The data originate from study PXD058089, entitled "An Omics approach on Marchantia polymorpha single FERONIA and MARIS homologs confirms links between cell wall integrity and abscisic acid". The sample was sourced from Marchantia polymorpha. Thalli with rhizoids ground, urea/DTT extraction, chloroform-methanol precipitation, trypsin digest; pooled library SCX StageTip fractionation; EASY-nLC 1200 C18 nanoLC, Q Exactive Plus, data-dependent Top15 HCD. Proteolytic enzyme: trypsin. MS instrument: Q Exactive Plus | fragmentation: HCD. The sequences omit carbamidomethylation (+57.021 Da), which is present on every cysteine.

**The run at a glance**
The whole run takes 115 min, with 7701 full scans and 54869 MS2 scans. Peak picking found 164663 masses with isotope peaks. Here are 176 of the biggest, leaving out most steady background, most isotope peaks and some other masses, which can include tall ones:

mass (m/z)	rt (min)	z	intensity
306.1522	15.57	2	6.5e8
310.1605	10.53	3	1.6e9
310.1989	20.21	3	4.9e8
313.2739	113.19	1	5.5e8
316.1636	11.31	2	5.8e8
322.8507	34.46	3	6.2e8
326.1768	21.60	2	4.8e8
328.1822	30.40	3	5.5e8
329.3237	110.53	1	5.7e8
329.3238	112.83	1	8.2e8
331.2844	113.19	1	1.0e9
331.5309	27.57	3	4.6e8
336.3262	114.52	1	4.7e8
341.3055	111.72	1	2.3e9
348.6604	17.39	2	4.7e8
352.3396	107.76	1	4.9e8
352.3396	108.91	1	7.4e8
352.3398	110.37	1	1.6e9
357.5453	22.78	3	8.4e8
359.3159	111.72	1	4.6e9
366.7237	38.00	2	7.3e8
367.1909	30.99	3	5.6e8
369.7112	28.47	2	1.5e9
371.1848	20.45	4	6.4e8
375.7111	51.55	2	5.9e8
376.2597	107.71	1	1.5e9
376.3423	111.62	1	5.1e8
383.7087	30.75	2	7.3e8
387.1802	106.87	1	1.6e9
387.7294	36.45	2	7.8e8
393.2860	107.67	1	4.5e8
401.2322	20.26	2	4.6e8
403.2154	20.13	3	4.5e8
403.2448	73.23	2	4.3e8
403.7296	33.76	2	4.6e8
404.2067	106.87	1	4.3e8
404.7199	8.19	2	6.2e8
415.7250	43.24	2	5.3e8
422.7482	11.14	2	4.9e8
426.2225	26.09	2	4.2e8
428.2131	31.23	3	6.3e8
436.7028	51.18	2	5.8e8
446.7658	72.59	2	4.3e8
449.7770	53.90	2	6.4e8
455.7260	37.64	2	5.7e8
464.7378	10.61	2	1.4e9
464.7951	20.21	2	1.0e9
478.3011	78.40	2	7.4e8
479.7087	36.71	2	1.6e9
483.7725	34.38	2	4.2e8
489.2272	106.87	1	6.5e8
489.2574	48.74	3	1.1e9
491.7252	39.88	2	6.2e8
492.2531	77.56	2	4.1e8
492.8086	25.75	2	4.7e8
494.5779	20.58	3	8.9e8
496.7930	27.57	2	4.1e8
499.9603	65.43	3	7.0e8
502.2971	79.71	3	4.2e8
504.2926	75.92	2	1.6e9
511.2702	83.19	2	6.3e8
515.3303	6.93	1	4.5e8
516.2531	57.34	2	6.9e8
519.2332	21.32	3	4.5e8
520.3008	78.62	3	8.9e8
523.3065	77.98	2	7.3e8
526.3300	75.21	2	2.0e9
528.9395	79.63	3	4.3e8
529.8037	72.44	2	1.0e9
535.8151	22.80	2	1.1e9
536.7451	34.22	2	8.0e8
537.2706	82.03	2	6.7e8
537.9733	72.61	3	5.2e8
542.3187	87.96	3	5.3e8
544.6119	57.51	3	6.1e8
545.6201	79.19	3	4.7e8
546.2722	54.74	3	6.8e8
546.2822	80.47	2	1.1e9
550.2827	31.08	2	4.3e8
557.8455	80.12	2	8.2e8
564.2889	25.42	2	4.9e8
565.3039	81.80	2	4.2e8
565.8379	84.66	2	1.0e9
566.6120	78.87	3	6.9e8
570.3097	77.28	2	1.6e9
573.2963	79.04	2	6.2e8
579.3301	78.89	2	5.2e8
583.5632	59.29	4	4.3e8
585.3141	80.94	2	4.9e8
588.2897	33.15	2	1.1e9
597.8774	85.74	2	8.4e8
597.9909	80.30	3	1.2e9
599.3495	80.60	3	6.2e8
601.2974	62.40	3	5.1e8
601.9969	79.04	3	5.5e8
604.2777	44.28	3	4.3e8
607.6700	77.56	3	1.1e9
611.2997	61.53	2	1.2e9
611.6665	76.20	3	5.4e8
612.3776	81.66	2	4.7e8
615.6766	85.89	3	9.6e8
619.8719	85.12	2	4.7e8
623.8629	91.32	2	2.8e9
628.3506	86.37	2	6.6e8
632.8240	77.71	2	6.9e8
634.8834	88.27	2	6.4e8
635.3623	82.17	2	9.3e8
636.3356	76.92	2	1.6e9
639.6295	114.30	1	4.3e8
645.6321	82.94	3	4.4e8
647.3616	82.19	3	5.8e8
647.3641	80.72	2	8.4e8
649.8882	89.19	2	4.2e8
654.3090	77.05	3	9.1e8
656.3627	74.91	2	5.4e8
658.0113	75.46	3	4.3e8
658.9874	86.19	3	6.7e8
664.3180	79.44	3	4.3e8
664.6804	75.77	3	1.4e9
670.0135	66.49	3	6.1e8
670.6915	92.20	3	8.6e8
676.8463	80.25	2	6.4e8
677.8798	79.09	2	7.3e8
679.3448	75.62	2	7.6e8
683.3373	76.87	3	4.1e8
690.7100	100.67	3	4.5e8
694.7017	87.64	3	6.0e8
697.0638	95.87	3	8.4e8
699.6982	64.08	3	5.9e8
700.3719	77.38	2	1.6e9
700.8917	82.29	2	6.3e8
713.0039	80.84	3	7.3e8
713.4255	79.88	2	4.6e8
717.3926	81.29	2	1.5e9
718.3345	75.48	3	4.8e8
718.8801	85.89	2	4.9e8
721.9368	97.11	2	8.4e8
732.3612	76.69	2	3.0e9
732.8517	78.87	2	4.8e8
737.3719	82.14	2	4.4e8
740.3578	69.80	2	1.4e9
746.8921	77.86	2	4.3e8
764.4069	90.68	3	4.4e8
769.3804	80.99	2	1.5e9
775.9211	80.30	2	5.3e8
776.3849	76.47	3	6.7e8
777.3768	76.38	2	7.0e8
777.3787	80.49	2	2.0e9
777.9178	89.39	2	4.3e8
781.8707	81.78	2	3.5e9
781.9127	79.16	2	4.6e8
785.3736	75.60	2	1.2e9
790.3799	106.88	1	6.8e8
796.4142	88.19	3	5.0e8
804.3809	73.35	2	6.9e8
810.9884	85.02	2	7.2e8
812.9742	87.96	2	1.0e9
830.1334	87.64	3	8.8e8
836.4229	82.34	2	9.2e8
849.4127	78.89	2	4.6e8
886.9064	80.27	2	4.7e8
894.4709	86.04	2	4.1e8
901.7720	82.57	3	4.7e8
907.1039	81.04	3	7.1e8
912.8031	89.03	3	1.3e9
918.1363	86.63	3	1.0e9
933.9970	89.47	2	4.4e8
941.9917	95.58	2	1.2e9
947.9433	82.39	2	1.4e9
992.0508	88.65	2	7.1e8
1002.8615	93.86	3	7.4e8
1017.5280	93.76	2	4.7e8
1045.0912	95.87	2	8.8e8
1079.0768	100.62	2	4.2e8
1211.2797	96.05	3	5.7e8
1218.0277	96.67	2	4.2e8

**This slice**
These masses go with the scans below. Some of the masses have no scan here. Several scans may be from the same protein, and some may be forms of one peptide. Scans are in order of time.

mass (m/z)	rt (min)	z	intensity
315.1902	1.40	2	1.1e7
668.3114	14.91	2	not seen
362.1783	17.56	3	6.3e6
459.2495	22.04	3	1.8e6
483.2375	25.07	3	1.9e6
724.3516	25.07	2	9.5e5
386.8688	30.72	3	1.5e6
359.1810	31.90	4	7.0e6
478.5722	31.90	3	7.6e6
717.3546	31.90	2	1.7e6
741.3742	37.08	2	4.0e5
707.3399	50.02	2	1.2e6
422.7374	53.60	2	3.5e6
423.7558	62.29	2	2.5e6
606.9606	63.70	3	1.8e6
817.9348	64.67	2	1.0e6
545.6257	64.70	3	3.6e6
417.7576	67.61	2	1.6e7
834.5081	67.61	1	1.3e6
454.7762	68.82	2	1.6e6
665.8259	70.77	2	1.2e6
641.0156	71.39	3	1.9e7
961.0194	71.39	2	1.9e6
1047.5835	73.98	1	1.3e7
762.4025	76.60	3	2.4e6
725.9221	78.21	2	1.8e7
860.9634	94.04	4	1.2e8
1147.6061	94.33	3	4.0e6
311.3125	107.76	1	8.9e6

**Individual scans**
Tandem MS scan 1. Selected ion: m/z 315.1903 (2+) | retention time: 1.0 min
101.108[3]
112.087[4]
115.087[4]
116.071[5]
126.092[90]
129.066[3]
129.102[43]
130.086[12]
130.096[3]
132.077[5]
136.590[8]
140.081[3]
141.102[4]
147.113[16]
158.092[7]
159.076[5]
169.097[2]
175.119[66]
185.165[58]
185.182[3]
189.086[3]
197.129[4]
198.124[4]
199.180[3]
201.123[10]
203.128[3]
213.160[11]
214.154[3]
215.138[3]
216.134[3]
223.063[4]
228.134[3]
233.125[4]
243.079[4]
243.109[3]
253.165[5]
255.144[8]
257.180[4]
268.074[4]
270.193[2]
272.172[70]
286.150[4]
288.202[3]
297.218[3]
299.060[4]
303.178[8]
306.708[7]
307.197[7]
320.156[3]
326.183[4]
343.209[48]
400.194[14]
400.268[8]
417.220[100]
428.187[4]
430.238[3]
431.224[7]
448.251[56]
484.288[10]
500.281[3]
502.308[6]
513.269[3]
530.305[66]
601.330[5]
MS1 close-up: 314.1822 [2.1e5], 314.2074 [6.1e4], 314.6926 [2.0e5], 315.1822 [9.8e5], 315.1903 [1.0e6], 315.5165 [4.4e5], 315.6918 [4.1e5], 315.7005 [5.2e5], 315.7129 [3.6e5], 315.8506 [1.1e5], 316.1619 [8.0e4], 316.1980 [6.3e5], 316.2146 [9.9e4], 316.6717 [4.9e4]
Leading candidate: none found

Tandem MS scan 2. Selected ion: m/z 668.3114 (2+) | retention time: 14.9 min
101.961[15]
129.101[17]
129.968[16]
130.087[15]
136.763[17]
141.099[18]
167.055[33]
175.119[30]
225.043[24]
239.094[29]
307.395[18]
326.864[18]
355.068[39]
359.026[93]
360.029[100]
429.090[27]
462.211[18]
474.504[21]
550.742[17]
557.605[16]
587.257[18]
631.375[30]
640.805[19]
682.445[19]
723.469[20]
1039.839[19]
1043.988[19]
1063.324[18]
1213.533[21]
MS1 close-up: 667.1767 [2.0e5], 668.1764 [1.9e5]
Leading candidate: unknown

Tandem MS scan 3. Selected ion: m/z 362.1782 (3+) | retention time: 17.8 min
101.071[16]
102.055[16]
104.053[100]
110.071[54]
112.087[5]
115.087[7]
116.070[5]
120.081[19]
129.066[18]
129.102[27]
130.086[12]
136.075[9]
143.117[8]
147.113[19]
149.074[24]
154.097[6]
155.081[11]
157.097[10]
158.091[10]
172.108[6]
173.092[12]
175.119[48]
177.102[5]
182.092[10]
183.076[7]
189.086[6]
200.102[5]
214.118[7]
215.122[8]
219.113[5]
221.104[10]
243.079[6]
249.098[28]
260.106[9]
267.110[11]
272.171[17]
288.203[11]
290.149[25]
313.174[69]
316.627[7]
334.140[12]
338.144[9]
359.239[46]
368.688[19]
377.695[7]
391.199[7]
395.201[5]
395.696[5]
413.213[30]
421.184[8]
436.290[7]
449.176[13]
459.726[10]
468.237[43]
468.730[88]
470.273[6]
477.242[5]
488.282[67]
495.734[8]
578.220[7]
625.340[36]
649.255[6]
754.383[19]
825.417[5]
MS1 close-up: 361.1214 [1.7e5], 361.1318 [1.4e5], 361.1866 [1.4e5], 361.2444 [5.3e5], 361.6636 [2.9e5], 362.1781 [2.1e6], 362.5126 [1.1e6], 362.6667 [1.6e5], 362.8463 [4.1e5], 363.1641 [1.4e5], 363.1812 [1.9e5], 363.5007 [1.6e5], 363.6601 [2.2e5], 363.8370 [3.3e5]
Leading candidate: MQAEHEALR (99%)
From: AAA+ ATPase domain-containing protein (AXG93_1154s1590, A0A176WS87)
Assigned peaks:
175.119 y1
288.203 y2
359.239 y3
488.282 y4
625.340 y5
313.174 y5++
754.383 y6
377.695 y6++
825.417 y7
413.213 y7++
477.242 y8++
260.106 b2
158.091 y1-NH3
470.273 y4-H2O
368.688 y6-H2O++
468.237 y8-H2O++
468.730 y8-NH3++
243.079 b2-NH3
172.108 int. QA-CO
200.102 int. QA
249.098 int. EH-H2O
267.110 int. EH
338.144 int. AEH
101.071 imm Q
102.055 imm E
104.053 imm M
110.071 imm H
112.087 imm R-NH3

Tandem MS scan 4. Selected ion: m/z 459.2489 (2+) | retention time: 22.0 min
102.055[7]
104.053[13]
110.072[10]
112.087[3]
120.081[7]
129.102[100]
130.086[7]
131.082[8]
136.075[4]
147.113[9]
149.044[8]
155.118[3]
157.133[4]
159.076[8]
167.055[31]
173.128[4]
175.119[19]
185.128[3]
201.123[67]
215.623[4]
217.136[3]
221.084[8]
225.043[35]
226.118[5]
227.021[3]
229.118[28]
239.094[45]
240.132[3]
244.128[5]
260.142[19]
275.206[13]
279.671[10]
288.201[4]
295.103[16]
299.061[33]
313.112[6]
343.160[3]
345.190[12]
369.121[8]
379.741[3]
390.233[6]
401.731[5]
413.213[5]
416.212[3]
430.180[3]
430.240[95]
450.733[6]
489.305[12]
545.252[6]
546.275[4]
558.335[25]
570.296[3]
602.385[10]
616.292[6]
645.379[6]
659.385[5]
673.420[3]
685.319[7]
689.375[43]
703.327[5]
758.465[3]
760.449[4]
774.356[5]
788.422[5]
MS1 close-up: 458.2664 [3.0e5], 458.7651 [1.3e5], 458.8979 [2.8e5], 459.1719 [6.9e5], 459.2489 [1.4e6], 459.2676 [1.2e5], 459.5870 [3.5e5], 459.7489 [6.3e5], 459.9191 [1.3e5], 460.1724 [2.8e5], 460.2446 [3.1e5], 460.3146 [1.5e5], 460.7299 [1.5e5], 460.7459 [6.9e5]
Leading candidate: DIMKPTGR (80%)
From: Mitogen-activated protein kinase (AXG93_1433s1200, A0A176WA90), if the peptide is right
Assigned peaks:
175.119 y1
430.240 y4
215.623 y4++
558.335 y5
279.671 y5++
689.375 y6
345.190 y6++
401.731 y7++
229.118 b2
413.213 y4-NH3
201.123 a2
450.733 prec-NH3++
104.053 imm M
112.087 imm R-NH3

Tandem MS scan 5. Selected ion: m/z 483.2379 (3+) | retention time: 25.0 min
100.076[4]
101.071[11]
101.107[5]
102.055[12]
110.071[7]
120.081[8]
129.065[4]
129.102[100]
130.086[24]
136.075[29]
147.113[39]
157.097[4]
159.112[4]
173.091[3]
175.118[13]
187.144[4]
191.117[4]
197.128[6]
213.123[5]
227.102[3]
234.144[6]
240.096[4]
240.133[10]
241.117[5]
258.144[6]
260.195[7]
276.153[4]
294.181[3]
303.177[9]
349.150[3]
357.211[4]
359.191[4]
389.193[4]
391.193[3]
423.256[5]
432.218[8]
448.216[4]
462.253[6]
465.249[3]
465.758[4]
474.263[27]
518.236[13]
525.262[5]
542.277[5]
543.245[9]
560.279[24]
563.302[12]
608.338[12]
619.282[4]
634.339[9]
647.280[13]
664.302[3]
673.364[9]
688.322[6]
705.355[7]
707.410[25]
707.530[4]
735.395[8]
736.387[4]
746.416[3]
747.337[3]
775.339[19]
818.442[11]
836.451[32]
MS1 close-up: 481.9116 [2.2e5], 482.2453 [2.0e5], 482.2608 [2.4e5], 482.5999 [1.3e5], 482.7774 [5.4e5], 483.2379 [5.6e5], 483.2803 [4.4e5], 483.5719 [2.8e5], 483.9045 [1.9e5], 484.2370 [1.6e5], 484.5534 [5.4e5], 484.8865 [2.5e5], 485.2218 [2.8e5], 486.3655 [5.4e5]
Leading candidate: RMTEEQIQEQR (99%)
From: AAA+ ATPase domain-containing protein (AXG93_1154s1590, A0A176WS87)
Assigned peaks:
175.118 y1
303.177 y2
432.218 y3
560.279 y4
673.364 y5
389.193 b3
518.236 b4
647.280 b5
775.339 b6
543.245 y4-NH3
619.282 a5
101.071 imm Q
102.055 imm E
Likely co-fragmented peptide: KEVANYLK, charge 2, m/z 482.78; its peaks: y1 147.113, b2 258.144, y2 260.195, b3 357.211, y3 423.256, y5 608.338, b6 705.355, y6 707.410, b7 818.442, y7 836.451

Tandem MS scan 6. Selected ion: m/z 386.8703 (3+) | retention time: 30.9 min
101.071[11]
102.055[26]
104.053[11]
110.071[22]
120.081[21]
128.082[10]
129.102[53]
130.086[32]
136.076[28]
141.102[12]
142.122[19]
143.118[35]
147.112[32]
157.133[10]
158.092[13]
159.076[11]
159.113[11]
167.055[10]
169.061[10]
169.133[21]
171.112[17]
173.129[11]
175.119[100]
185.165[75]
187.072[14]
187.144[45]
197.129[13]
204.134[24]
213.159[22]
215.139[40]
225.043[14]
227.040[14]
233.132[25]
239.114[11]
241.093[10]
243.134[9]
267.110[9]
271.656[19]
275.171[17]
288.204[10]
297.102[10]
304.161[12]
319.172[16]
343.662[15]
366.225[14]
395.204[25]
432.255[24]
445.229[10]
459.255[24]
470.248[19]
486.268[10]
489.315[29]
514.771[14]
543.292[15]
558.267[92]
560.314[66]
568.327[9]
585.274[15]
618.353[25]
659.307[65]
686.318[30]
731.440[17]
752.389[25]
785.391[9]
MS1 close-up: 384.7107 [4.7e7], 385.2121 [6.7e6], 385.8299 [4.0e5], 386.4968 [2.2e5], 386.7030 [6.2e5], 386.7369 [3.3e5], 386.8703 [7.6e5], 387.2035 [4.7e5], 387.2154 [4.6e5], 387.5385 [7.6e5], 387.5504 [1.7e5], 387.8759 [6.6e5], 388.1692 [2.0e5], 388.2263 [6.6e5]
Leading candidate: M[Oxidation]LIVTDGTHR (99%)
From: Carbohydrate kinase PfkB domain-containing protein (AXG93_392s1070, A0A176WQ64)
Assigned peaks:
175.119 y1
470.248 y4
585.274 y5
686.318 y6
343.662 y6++
785.391 y7
158.092 y1-NH3
197.129 b2-CH4SO
233.132 a2
104.053 imm M
110.071 imm H

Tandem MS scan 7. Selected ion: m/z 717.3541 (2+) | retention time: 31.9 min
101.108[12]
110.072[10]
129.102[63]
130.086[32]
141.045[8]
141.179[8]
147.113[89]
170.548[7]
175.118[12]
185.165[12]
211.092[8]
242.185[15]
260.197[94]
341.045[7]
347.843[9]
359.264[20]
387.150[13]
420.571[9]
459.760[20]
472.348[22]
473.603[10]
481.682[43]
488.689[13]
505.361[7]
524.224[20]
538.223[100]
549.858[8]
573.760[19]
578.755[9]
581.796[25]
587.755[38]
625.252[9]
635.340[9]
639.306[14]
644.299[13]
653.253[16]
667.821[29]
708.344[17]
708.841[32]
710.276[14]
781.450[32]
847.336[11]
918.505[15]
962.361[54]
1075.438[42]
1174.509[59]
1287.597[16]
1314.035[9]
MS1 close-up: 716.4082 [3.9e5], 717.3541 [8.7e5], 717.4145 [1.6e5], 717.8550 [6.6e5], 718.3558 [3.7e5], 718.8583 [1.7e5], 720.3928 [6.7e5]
Leading candidate: VGDDEHGHDIVLK (99%)
From: Carbohydrate kinase PfkB domain-containing protein (AXG93_392s1070, A0A176WQ64)
Assigned peaks:
147.113 y1
260.197 y2
359.264 y3
472.348 y4
781.450 y7
918.505 y8
459.760 y8++
581.796 y10++
639.306 y11++
667.821 y12++
387.150 b4
653.253 b6
710.276 b7
847.336 b8
962.361 b9
481.682 b9++
1075.438 b10
538.223 b10++
1174.509 b11
587.755 b11++
1287.597 b12
644.299 b12++
130.086 y1-NH3
242.185 y2-H2O
578.755 b11-H2O++
129.102 a2
625.252 a6
708.344 prec-H2O++
708.841 prec-NH3++
101.108 imm K
110.072 imm H

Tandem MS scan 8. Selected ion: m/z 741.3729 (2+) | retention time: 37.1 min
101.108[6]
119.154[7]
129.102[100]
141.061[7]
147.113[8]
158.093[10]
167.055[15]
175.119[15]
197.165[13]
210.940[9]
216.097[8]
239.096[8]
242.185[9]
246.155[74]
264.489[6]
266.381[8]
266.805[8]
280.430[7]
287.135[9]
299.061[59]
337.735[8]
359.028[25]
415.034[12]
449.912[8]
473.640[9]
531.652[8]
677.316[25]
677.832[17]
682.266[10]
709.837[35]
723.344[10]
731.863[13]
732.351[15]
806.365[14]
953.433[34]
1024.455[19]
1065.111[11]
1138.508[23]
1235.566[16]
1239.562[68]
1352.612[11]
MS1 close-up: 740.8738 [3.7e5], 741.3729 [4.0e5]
Leading candidate: KITNAFENTTDAR via the M+1 peak (99%)
From: Mitogen-activated protein kinase (AXG93_1433s1200, A0A176WA90)
Assigned peaks:
175.119 y1
246.155 y2
677.316 y6
806.365 y7
953.433 y8
1024.455 y9
1138.508 y10
1239.562 y11
242.185 b2
1235.566 b11
158.093 y1-NH3
101.108 a1
731.863 prec-H2O++
732.351 prec-NH3++
216.097 int. TN
287.135 int. TNA

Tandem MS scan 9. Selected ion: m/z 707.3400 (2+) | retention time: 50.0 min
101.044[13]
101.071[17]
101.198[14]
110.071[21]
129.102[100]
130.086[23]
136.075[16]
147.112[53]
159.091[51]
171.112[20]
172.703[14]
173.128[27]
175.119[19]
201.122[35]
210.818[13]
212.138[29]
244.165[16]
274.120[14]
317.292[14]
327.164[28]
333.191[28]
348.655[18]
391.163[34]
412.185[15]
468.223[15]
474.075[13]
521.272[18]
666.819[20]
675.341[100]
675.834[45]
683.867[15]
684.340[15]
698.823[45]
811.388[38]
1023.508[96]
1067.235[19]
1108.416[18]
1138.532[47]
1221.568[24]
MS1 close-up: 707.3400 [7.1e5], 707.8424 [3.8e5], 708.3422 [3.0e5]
Leading candidate: KM[Oxidation]DPEIYSTWK (99%)
From: Carbohydrate kinase PfkB domain-containing protein (AXG93_392s1070, A0A176WQ64)
Assigned peaks:
147.112 y1
333.191 y2
521.272 y4
684.340 y5
1023.508 y8
1138.532 y9
391.163 b3
129.102 y1-H2O
130.086 y1-NH3
1221.568 y10-CH4SO
212.138 b2-CH4SO
327.164 b3-CH4SO
675.341 prec-CH4SO++
698.823 prec-NH3++
136.075 imm Y
159.091 imm W

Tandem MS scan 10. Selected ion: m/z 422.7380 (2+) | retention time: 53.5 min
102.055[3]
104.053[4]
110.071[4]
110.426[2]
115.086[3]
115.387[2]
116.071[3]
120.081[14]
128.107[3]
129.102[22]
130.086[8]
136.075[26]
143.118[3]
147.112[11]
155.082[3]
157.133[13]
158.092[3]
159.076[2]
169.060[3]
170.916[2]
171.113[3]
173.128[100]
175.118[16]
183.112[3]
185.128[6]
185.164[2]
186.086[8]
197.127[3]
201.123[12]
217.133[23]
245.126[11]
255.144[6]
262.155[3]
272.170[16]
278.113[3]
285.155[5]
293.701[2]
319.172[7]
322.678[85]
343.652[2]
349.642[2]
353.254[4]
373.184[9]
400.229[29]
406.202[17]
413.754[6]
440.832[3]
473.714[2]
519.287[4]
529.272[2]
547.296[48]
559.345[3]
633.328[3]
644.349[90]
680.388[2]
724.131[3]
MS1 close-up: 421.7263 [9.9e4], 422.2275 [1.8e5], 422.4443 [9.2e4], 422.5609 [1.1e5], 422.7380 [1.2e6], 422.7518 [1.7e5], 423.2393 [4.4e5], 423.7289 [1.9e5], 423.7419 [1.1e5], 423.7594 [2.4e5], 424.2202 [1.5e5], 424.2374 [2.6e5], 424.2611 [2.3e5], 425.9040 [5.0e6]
Leading candidate: SLPFQPR (90%)
From: Mitogen-activated protein kinase (AXG93_1433s1200, A0A176WA90)
Assigned peaks:
175.118 y1
272.170 y2
400.229 y3
547.296 y4
644.349 y5
322.678 y5++
201.123 b2
158.092 y1-NH3
255.144 y2-NH3
183.112 b2-H2O
173.128 a2
217.133 int. PF-CO
245.126 int. PF
373.184 int. PFQ
120.081 imm F

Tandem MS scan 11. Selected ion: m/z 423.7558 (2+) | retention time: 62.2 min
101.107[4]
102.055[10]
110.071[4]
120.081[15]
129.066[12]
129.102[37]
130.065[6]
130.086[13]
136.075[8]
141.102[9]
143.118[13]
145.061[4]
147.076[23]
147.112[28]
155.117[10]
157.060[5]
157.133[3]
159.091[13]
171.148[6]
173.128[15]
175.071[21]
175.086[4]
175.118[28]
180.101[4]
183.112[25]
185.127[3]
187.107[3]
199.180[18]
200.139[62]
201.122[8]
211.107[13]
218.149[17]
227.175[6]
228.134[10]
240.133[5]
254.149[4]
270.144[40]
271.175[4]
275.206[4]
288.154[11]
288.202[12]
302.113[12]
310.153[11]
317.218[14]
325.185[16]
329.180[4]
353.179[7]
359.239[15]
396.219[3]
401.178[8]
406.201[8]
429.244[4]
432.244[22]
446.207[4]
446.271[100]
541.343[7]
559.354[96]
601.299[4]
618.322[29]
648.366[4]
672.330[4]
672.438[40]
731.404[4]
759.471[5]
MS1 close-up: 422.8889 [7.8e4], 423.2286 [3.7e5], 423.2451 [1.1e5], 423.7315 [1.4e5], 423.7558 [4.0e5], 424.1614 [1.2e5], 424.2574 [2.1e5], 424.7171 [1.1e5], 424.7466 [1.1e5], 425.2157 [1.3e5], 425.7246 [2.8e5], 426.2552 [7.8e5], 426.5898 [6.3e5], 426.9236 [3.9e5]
Leading candidate: SSLLSAIR (99%)
From: Carbohydrate kinase PfkB domain-containing protein (AXG93_392s1070, A0A176WQ64)
Assigned peaks:
175.118 y1
288.202 y2
359.239 y3
446.271 y4
559.354 y5
672.438 y6
759.471 y7
175.071 b2
288.154 b3
271.175 y2-NH3
429.244 y4-NH3
541.343 y5-H2O
157.060 b2-H2O
270.144 b3-H2O
147.076 a2
157.133 int. AI-CO
173.128 int. SL-CO
183.112 int. SL-H2O
185.127 int. AI
199.180 int. LL-CO
201.122 int. SL
227.175 int. LL
Likely co-fragmented peptide: NLWDVAK, charge 2, m/z 423.23; its peaks: y1 147.112, y2 218.149, b2 228.134, y3 317.218, y4 432.244, y5 618.322, y6 731.404

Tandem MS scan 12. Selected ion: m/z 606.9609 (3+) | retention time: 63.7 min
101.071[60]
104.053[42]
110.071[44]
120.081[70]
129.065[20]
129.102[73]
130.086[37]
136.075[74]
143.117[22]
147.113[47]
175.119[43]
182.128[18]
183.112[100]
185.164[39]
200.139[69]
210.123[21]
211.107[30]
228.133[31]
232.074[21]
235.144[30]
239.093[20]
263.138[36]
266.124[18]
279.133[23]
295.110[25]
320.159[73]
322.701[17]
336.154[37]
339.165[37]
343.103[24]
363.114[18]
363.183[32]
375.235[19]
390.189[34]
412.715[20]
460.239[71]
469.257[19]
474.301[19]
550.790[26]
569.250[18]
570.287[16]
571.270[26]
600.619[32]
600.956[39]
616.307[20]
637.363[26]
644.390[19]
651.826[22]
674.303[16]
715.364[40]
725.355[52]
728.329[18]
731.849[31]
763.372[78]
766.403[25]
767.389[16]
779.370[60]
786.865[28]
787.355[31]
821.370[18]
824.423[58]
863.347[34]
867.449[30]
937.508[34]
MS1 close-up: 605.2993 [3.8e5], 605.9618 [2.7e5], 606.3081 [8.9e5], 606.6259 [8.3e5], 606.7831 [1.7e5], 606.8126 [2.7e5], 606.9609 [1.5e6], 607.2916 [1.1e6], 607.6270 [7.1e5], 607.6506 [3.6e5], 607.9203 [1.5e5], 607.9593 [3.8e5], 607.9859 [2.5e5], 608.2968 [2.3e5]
Leading candidate: TGSDKGQFMTEYVVTR (98%)
From: Mitogen-activated protein kinase (AXG93_1433s1200, A0A176WA90)
Assigned peaks:
175.119 y1
375.235 y3
474.301 y4
637.363 y5
766.403 y6
867.449 y7
674.303 b7
821.370 b8
600.956 prec-H2O+++
101.071 imm Q
104.053 imm M
120.081 imm F
136.075 imm Y
Likely co-fragmented peptide: QVQCAM[Oxidation]FIVHQPTDK, charge 3, m/z 606.63; its peaks: y1 147.113, b2 228.133, y3 363.183, y4 460.239, y6 725.355, y7 824.423, y8 937.508

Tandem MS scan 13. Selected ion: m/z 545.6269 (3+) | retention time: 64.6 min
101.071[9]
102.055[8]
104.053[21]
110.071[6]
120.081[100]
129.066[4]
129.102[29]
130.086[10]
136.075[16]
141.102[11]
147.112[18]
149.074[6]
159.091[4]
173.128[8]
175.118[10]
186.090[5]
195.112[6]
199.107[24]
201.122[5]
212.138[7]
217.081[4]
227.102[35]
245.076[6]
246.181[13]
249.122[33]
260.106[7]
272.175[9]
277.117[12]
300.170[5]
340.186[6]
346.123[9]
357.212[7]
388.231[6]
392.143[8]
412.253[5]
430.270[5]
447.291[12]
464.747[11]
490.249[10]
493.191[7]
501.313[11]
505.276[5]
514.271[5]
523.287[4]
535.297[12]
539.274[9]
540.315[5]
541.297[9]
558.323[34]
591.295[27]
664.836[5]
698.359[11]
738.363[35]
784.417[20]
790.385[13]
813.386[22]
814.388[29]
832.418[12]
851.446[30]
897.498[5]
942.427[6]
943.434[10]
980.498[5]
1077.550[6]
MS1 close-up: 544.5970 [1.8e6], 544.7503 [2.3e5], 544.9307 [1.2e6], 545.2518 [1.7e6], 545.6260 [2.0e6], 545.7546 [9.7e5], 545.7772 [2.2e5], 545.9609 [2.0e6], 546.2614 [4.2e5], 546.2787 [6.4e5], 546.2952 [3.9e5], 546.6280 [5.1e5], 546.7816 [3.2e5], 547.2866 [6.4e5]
Leading candidate: KLSTQPELFTDEVK (99%)
From: Carbohydrate kinase PfkB domain-containing protein (AXG93_392s1070, A0A176WQ64)
Assigned peaks:
147.112 y1
246.181 y2
490.249 y4
591.295 y5
738.363 y6
851.446 y7
980.498 y8
1077.550 y9
539.274 y9++
430.270 b4
558.323 b5
784.417 b7
897.498 b8
129.102 y1-H2O
130.086 y1-NH3
357.212 y3-H2O
412.253 b4-H2O
540.315 b5-H2O
541.297 b5-NH3
514.271 b9-NH3++
173.128 int. LS-CO
199.107 int. PE-CO
201.122 int. LS
217.081 int. TD
227.102 int. PE
245.076 int. DE
249.122 int. FT
340.186 int. PEL
346.123 int. TDE
493.191 int. FTDE
101.071 imm Q
102.055 imm E
120.081 imm F
Likely co-fragmented peptide: FEDYFVNR, charge 2, m/z 545.25; its peaks: y1 175.118, b2 277.117, y3 388.231, b3 392.143, y4 535.297, y5 698.359, y6 813.386, y7 942.427

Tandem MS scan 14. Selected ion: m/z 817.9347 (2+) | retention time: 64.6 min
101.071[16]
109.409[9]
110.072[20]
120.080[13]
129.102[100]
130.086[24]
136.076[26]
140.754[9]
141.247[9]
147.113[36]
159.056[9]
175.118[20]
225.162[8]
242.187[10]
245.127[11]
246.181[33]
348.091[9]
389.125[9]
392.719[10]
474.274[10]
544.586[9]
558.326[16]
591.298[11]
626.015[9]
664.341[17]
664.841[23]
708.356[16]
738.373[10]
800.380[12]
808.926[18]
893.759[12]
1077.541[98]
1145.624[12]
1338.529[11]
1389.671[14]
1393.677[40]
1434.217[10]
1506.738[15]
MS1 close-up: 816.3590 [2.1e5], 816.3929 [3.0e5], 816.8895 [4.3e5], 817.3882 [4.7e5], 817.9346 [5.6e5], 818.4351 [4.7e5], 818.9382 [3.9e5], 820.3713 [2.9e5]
The same neutral mass as scan 13, in a different charge state and at about the same time. The peaks in common include that scan's b5, y1, y2, y5, y6 and y9.
Leading candidate: KLSTQPELFTDEVK (99%)
From: Carbohydrate kinase PfkB domain-containing protein (AXG93_392s1070, A0A176WQ64)
Assigned peaks:
147.113 y1
246.181 y2
591.298 y5
738.373 y6
1077.541 y9
1393.677 y12
242.187 b2
558.326 b5
392.719 b7++
1145.624 b10
1389.671 b12
129.102 y1-H2O
130.086 y1-NH3
225.162 b2-NH3
808.926 prec-H2O++
101.071 imm Q
120.080 imm F

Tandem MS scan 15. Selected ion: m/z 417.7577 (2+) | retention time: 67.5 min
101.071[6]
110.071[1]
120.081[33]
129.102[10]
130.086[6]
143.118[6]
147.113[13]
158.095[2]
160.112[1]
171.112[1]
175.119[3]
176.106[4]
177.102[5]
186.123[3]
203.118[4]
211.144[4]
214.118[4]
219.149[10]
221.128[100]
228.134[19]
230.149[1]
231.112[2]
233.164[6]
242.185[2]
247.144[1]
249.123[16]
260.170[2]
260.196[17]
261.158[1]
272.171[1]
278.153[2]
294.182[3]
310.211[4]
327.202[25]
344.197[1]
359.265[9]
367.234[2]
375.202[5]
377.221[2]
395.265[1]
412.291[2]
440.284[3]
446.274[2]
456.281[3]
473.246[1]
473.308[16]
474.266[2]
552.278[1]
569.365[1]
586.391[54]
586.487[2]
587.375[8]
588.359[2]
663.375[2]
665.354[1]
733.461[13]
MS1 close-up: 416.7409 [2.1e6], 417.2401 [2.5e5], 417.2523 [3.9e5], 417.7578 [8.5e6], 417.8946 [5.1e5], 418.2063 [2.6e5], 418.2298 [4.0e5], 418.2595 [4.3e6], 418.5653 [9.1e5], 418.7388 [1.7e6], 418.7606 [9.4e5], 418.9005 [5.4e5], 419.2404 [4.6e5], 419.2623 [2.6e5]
Leading candidate: TFINVLK (85%) or TFLNVLK (10%)
The I/L forms fit the peaks equally well.
From: PITH domain-containing protein (AXG93_1992s1020, A0A176VJ70)
Assigned peaks for the leading candidate:
147.113 y1
260.196 y2
359.265 y3
473.308 y4
586.391 y5
733.461 y6
367.234 y6++
249.123 b2
129.102 y1-H2O
130.086 y1-NH3
242.185 y2-H2O
456.281 y4-NH3
569.365 y5-NH3
231.112 b2-H2O
344.197 b3-H2O
221.128 a2
186.123 int. NV-CO
214.118 int. NV
228.134 int. IN
233.164 int. FI-CO
261.158 int. FI
327.202 int. INV
375.202 int. FIN
440.284 int. INVL
120.081 imm F

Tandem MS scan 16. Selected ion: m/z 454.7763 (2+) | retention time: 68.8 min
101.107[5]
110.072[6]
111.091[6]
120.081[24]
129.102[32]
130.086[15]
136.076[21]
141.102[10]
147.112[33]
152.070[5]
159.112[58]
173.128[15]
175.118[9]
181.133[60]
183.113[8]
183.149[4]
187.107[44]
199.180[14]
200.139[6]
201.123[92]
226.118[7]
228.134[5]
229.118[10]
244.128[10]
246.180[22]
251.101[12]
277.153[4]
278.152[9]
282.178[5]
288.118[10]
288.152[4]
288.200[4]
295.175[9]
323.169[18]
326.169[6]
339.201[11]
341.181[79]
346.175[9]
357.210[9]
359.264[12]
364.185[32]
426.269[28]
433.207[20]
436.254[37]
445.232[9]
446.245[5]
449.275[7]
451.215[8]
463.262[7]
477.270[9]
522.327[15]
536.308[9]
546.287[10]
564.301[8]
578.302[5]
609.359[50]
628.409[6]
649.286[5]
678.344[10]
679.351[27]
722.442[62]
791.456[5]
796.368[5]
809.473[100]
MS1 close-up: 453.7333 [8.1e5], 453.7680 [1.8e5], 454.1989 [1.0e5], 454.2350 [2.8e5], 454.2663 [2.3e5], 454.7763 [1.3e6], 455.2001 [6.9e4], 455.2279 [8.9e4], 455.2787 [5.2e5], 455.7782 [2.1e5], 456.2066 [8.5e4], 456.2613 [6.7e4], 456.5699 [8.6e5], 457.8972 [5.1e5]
Leading candidate: VSLSYLVK (99%)
From: Mitochondrial fission protein ELM1 (AXG93_2960s1160, A0A176W7I0)
Assigned peaks:
147.112 y1
246.180 y2
359.264 y3
522.327 y4
609.359 y5
722.442 y6
809.473 y7
187.107 b2
129.102 y1-H2O
130.086 y1-NH3
791.456 y7-H2O
282.178 b3-H2O
159.112 a2
288.152 int. SLS
346.175 int. LSY-H2O
364.185 int. LSY
451.215 int. SLSY
477.270 int. LSYL
101.107 imm K
136.076 imm Y

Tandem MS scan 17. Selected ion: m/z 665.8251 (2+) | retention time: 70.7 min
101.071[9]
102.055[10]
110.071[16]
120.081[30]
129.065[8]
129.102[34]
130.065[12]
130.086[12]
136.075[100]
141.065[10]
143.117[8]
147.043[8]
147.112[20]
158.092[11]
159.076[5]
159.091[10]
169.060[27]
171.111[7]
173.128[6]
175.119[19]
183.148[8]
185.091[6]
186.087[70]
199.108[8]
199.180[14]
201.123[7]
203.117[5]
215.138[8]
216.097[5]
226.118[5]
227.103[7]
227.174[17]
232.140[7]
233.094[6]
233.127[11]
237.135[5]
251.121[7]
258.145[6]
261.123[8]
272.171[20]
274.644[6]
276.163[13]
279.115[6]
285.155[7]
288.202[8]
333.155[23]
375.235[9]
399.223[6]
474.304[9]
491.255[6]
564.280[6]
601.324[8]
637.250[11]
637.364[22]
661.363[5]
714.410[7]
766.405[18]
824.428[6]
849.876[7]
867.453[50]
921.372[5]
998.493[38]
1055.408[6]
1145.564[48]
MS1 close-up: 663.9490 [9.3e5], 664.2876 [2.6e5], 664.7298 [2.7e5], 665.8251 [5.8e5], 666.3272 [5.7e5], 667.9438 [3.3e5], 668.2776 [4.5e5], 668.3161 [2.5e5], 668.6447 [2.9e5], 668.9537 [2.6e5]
Against scan 12, the neutral mass is about 488.23 Da lighter. Recurring here: that scan's y1, y3, y4, y5, y6 and y7.
Leading candidate: GQFMTEYVVTR (99%)
From: Mitogen-activated protein kinase (AXG93_1433s1200, A0A176WA90)
Assigned peaks:
175.119 y1
276.163 y2
375.235 y3
474.304 y4
637.364 y5
766.405 y6
867.453 y7
998.493 y8
1145.564 y9
186.087 b2
333.155 b3
564.280 y9-H2O++
169.060 b2-NH3
158.092 a2
173.128 int. VT-CO
201.123 int. VT
233.094 int. MT
251.121 int. FM-CO
279.115 int. FM
101.071 imm Q
102.055 imm E
120.081 imm F
136.075 imm Y

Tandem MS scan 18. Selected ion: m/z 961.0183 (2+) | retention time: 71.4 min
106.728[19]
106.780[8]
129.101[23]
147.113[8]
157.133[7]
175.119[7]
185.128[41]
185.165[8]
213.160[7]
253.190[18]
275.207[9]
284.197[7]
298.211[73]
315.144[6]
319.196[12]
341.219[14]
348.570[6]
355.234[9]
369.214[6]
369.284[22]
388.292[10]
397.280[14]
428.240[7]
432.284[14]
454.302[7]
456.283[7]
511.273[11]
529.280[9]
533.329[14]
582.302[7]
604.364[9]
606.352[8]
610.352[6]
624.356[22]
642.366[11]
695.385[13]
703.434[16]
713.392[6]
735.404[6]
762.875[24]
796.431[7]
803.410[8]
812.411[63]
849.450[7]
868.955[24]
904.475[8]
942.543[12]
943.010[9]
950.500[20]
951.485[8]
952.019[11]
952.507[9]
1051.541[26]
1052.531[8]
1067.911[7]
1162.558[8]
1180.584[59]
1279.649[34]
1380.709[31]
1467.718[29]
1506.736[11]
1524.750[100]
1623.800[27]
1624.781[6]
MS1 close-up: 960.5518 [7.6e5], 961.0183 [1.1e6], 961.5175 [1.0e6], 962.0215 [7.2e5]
Leading candidate: LAIVGSTVETTNMSELKK (99%)
From: PITH domain-containing protein (AXG93_1992s1020, A0A176VJ70)
Assigned peaks:
147.113 y1
275.207 y2
388.292 y3
604.364 y5
735.404 y6
849.450 y7
950.500 y8
1051.541 y9
1180.584 y10
1279.649 y11
1380.709 y12
1467.718 y13
1524.750 y14
762.875 y14++
812.411 y15++
868.955 y16++
904.475 y17++
185.128 b2
298.211 b3
397.280 b4
454.302 b5
129.101 y1-H2O
1506.736 y14-H2O
803.410 y15-H2O++
157.133 a2
369.284 a4
952.019 prec-H2O++
952.507 prec-NH3++
185.165 int. IV-CO
213.160 int. IV
284.197 int. AIV
341.219 int. AIVG

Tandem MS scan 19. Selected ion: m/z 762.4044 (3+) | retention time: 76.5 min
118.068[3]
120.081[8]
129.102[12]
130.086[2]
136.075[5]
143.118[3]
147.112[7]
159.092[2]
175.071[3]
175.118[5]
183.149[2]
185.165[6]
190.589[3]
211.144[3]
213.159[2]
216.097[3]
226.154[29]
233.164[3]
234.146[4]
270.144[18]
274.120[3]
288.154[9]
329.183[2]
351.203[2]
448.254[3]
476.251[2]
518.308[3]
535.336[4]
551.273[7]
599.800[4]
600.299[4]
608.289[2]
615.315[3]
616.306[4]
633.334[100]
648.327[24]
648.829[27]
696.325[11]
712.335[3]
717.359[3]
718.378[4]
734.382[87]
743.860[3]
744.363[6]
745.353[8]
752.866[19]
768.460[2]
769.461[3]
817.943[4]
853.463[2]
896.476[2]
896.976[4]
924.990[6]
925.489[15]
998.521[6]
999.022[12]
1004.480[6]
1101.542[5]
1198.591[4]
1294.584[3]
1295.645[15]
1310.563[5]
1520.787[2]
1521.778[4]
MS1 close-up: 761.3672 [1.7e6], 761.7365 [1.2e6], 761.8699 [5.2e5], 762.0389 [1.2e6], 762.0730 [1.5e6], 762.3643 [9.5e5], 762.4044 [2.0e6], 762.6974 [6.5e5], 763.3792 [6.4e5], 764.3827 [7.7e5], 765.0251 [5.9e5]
Leading candidate: SSIFGSALPKPPPPAEVSASESK via the M+2 peak (99%)
From: AAA+ ATPase domain-containing protein (AXG93_1154s1590, A0A176WS87)
Assigned peaks:
147.112 y1
234.146 y2
608.289 y6
1004.480 y10
1101.542 y11
551.273 y11++
1198.591 y12
599.800 y12++
1295.645 y13
648.327 y13++
1520.787 y15
896.476 y18++
924.990 y19++
998.521 y20++
175.071 b2
288.154 b3
129.102 y1-H2O
130.086 y1-NH3
270.144 b3-H2O
216.097 int. GSA
329.183 int. GSAL
120.081 imm F
600.299 y12++ isotope
648.829 y13++ isotope
896.976 y18++ isotope
925.489 y19++ isotope
999.022 y20++ isotope
1521.778 y15 isotope

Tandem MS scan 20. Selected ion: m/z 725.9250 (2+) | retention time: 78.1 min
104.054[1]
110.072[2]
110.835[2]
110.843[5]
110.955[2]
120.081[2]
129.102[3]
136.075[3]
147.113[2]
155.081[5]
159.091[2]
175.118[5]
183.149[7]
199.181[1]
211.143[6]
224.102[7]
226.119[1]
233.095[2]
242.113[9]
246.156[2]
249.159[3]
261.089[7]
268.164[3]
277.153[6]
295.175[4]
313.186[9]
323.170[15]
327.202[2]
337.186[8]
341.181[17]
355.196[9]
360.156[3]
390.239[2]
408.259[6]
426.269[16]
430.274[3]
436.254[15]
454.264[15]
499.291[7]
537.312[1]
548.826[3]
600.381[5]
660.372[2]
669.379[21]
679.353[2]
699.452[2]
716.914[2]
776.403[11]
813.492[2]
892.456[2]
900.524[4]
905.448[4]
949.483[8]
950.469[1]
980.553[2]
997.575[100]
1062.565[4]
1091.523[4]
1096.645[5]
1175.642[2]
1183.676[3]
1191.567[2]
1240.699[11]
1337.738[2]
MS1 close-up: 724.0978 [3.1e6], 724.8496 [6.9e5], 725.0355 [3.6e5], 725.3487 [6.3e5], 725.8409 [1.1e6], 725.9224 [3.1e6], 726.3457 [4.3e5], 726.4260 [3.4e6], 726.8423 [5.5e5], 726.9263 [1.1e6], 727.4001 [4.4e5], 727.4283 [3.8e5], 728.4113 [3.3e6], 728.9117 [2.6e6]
Leading candidate: LPGSVPSNVAVALAR (99%)
From: Carbohydrate kinase PfkB domain-containing protein (AXG93_392s1070, A0A176WQ64)
Assigned peaks:
175.118 y1
246.156 y2
430.274 y4
600.381 y6
699.452 y7
813.492 y8
900.524 y9
997.575 y10
499.291 y10++
1096.645 y11
548.826 y11++
1183.676 y12
1240.699 y13
1337.738 y14
669.379 y14++
211.143 b2
268.164 b3
355.196 b4
454.264 b5
980.553 y10-NH3
660.372 y14-H2O++
337.186 b4-H2O
436.254 b5-H2O
183.149 a2
327.202 a4
426.269 a5
716.914 prec-H2O++
155.081 int. PG
224.102 int. PGS-H2O
242.113 int. PGS
341.181 int. PGSV

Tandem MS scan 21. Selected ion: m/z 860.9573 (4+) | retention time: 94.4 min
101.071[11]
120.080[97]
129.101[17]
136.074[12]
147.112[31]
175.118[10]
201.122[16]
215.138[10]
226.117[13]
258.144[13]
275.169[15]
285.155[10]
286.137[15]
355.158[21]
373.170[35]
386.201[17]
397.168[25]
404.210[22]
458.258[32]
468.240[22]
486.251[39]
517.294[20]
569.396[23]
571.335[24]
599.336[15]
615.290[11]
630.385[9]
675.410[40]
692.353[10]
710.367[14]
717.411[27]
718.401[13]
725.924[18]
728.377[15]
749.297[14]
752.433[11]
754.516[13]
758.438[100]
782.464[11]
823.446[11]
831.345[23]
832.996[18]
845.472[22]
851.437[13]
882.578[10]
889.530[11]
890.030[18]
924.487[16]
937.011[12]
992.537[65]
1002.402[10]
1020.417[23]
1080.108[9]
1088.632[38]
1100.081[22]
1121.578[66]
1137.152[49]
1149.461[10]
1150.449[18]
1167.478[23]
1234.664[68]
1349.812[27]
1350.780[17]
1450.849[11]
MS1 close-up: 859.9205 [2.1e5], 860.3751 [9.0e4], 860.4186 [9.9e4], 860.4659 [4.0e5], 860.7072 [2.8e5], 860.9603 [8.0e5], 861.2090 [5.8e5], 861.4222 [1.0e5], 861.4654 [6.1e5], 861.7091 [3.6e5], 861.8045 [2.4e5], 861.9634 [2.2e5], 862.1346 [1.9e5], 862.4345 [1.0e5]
Leading candidate: QNMGFGNVGDFPPSDVLTLTPEQLQGKPVLLK via the M+1 peak (90%)
From: PITH domain-containing protein (AXG93_1992s1020, A0A176VJ70)
Assigned peaks:
147.112 y1
569.396 y5
754.516 y7
882.578 y8
1349.812 y12
675.410 y12++
1450.849 y13
725.924 y13++
782.464 y14++
832.996 y15++
889.530 y16++
1088.632 y20++
1137.152 y21++
758.438 y21+++
749.297 b7
1020.417 b10
1167.478 b11
129.101 y1-H2O
717.411 y13-NH3++
1080.108 y20-NH3++
831.345 b8-NH3
1002.402 b10-H2O
1149.461 b11-H2O
1150.449 b11-NH3
101.071 a1
215.138 int. LT
355.158 int. PEQ
397.168 int. PPSD
468.240 int. PEQL
120.080 imm F
890.030 y16++ isotope

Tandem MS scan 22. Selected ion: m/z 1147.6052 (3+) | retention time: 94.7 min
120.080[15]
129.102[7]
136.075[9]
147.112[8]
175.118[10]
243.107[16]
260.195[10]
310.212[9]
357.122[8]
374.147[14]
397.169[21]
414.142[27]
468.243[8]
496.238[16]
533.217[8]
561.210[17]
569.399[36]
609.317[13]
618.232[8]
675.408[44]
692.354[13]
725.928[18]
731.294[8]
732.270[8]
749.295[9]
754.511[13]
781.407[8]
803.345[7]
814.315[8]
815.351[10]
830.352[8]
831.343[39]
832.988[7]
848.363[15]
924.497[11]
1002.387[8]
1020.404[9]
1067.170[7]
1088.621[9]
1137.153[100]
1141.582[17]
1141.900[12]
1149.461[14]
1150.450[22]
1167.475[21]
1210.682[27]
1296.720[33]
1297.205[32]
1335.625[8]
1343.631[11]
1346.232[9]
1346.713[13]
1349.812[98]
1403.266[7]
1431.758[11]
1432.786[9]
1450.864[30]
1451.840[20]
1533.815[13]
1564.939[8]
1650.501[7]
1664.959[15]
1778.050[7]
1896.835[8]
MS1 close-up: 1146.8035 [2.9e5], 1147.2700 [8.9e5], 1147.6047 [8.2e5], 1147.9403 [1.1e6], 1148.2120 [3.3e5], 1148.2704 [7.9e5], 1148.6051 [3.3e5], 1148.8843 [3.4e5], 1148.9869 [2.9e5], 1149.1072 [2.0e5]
Leading candidate: QNMGFGNVGDFPPSDVLTLTPEQLQGKPVLLK via the M+1 peak (99%)
From: PITH domain-containing protein (AXG93_1992s1020, A0A176VJ70)
Assigned peaks:
147.112 y1
260.195 y2
569.399 y5
754.511 y7
1349.812 y12
675.408 y12++
1450.864 y13
725.928 y13++
1664.959 y15
832.988 y15++
1778.050 y16
1088.621 y20++
1137.153 y21++
1210.682 y22++
1296.720 y24++
1346.232 y25++
1403.266 y26++
1431.758 y27++
1533.815 y29++
243.107 b2
374.147 b3
749.295 b7
848.363 b8
1020.404 b10
1167.475 b11
129.102 y1-H2O
357.122 b3-NH3
414.142 b4-NH3
561.210 b5-NH3
618.232 b6-NH3
731.294 b7-H2O
732.270 b7-NH3
830.352 b8-H2O
831.343 b8-NH3
1002.387 b10-H2O
1149.461 b11-H2O
1150.450 b11-NH3
1141.582 prec-NH3+++
310.212 int. PVL
397.169 int. PPSD
468.243 int. PEQL
496.238 int. PPSDV
609.317 int. PPSDVL
120.080 imm F

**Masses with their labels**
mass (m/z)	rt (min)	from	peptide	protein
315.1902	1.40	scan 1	unassigned	-
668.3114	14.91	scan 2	unassigned	-
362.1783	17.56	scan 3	MQAEHEALR	AAA+ ATPase domain-containing protein (A0A176WS87)
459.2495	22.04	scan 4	DIMKPTGR (uncertain)	Mitogen-activated protein kinase (A0A176WA90), if the peptide is right
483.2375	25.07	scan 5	RMTEEQIQEQR	AAA+ ATPase domain-containing protein (A0A176WS87)
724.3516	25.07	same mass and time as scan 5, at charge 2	RMTEEQIQEQR	AAA+ ATPase domain-containing protein (A0A176WS87)
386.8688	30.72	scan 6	M[Oxidation]LIVTDGTHR	Carbohydrate kinase PfkB domain-containing protein (A0A176WQ64)
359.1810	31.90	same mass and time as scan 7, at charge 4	VGDDEHGHDIVLK	Carbohydrate kinase PfkB domain-containing protein (A0A176WQ64)
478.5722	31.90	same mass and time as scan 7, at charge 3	VGDDEHGHDIVLK	Carbohydrate kinase PfkB domain-containing protein (A0A176WQ64)
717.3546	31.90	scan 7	VGDDEHGHDIVLK	Carbohydrate kinase PfkB domain-containing protein (A0A176WQ64)
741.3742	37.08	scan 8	KITNAFENTTDAR via the M+1 peak	Mitogen-activated protein kinase (A0A176WA90)
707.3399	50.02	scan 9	KM[Oxidation]DPEIYSTWK	Carbohydrate kinase PfkB domain-containing protein (A0A176WQ64)
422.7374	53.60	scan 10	SLPFQPR	Mitogen-activated protein kinase (A0A176WA90)
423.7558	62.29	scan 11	SSLLSAIR	Carbohydrate kinase PfkB domain-containing protein (A0A176WQ64)
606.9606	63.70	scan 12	TGSDKGQFMTEYVVTR	Mitogen-activated protein kinase (A0A176WA90)
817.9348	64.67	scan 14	KLSTQPELFTDEVK	Carbohydrate kinase PfkB domain-containing protein (A0A176WQ64)
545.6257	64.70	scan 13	KLSTQPELFTDEVK	Carbohydrate kinase PfkB domain-containing protein (A0A176WQ64)
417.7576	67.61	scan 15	TFINVLK	PITH domain-containing protein (A0A176VJ70)
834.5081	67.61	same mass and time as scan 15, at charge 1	TFINVLK	PITH domain-containing protein (A0A176VJ70)
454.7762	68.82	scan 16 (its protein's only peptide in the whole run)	VSLSYLVK	Mitochondrial fission protein ELM1 (A0A176W7I0) (rests on one peptide)
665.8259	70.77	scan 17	GQFMTEYVVTR	Mitogen-activated protein kinase (A0A176WA90)
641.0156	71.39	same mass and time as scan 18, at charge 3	LAIVGSTVETTNMSELKK	PITH domain-containing protein (A0A176VJ70)
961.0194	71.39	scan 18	LAIVGSTVETTNMSELKK	PITH domain-containing protein (A0A176VJ70)
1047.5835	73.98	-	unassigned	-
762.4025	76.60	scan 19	SSIFGSALPKPPPPAEVSASESK via the M+2 peak	AAA+ ATPase domain-containing protein (A0A176WS87)
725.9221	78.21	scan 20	LPGSVPSNVAVALAR	Carbohydrate kinase PfkB domain-containing protein (A0A176WQ64)
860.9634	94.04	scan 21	QNMGFGNVGDFPPSDVLTLTPEQLQGKPVLLK via the M+1 peak	PITH domain-containing protein (A0A176VJ70)
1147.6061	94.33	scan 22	QNMGFGNVGDFPPSDVLTLTPEQLQGKPVLLK via the M+1 peak	PITH domain-containing protein (A0A176VJ70)
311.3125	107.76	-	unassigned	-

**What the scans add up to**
- Scans 3, 5 and 19: 3 peptides of AAA+ ATPase domain-containing protein (AXG93_1154s1590, A0A176WS87). These scans cover residues 35-57, 164-172 and 194-204 of its 649 residues.
- Scans 6, 7, 9, 11, 13, 14 and 20: 6 peptides of Carbohydrate kinase PfkB domain-containing protein (AXG93_392s1070, A0A176WQ64). These scans cover residues 137-147, 159-173, 184-196, 272-279, 377-386 and 427-440 of its 485 residues.
- Scans 8, 10, 12 and 17: 4 peptides of Mitogen-activated protein kinase (AXG93_1433s1200, A0A176WA90). These scans cover residues 62-74, 182-197 and 272-278 of its 369 residues. Scan 4 may belong here too.
- Scans 15, 18, 21 and 22: 3 peptides of PITH domain-containing protein (AXG93_1992s1020, A0A176VJ70). These scans cover residues 32-38, 92-123 and 152-169 of its 173 residues.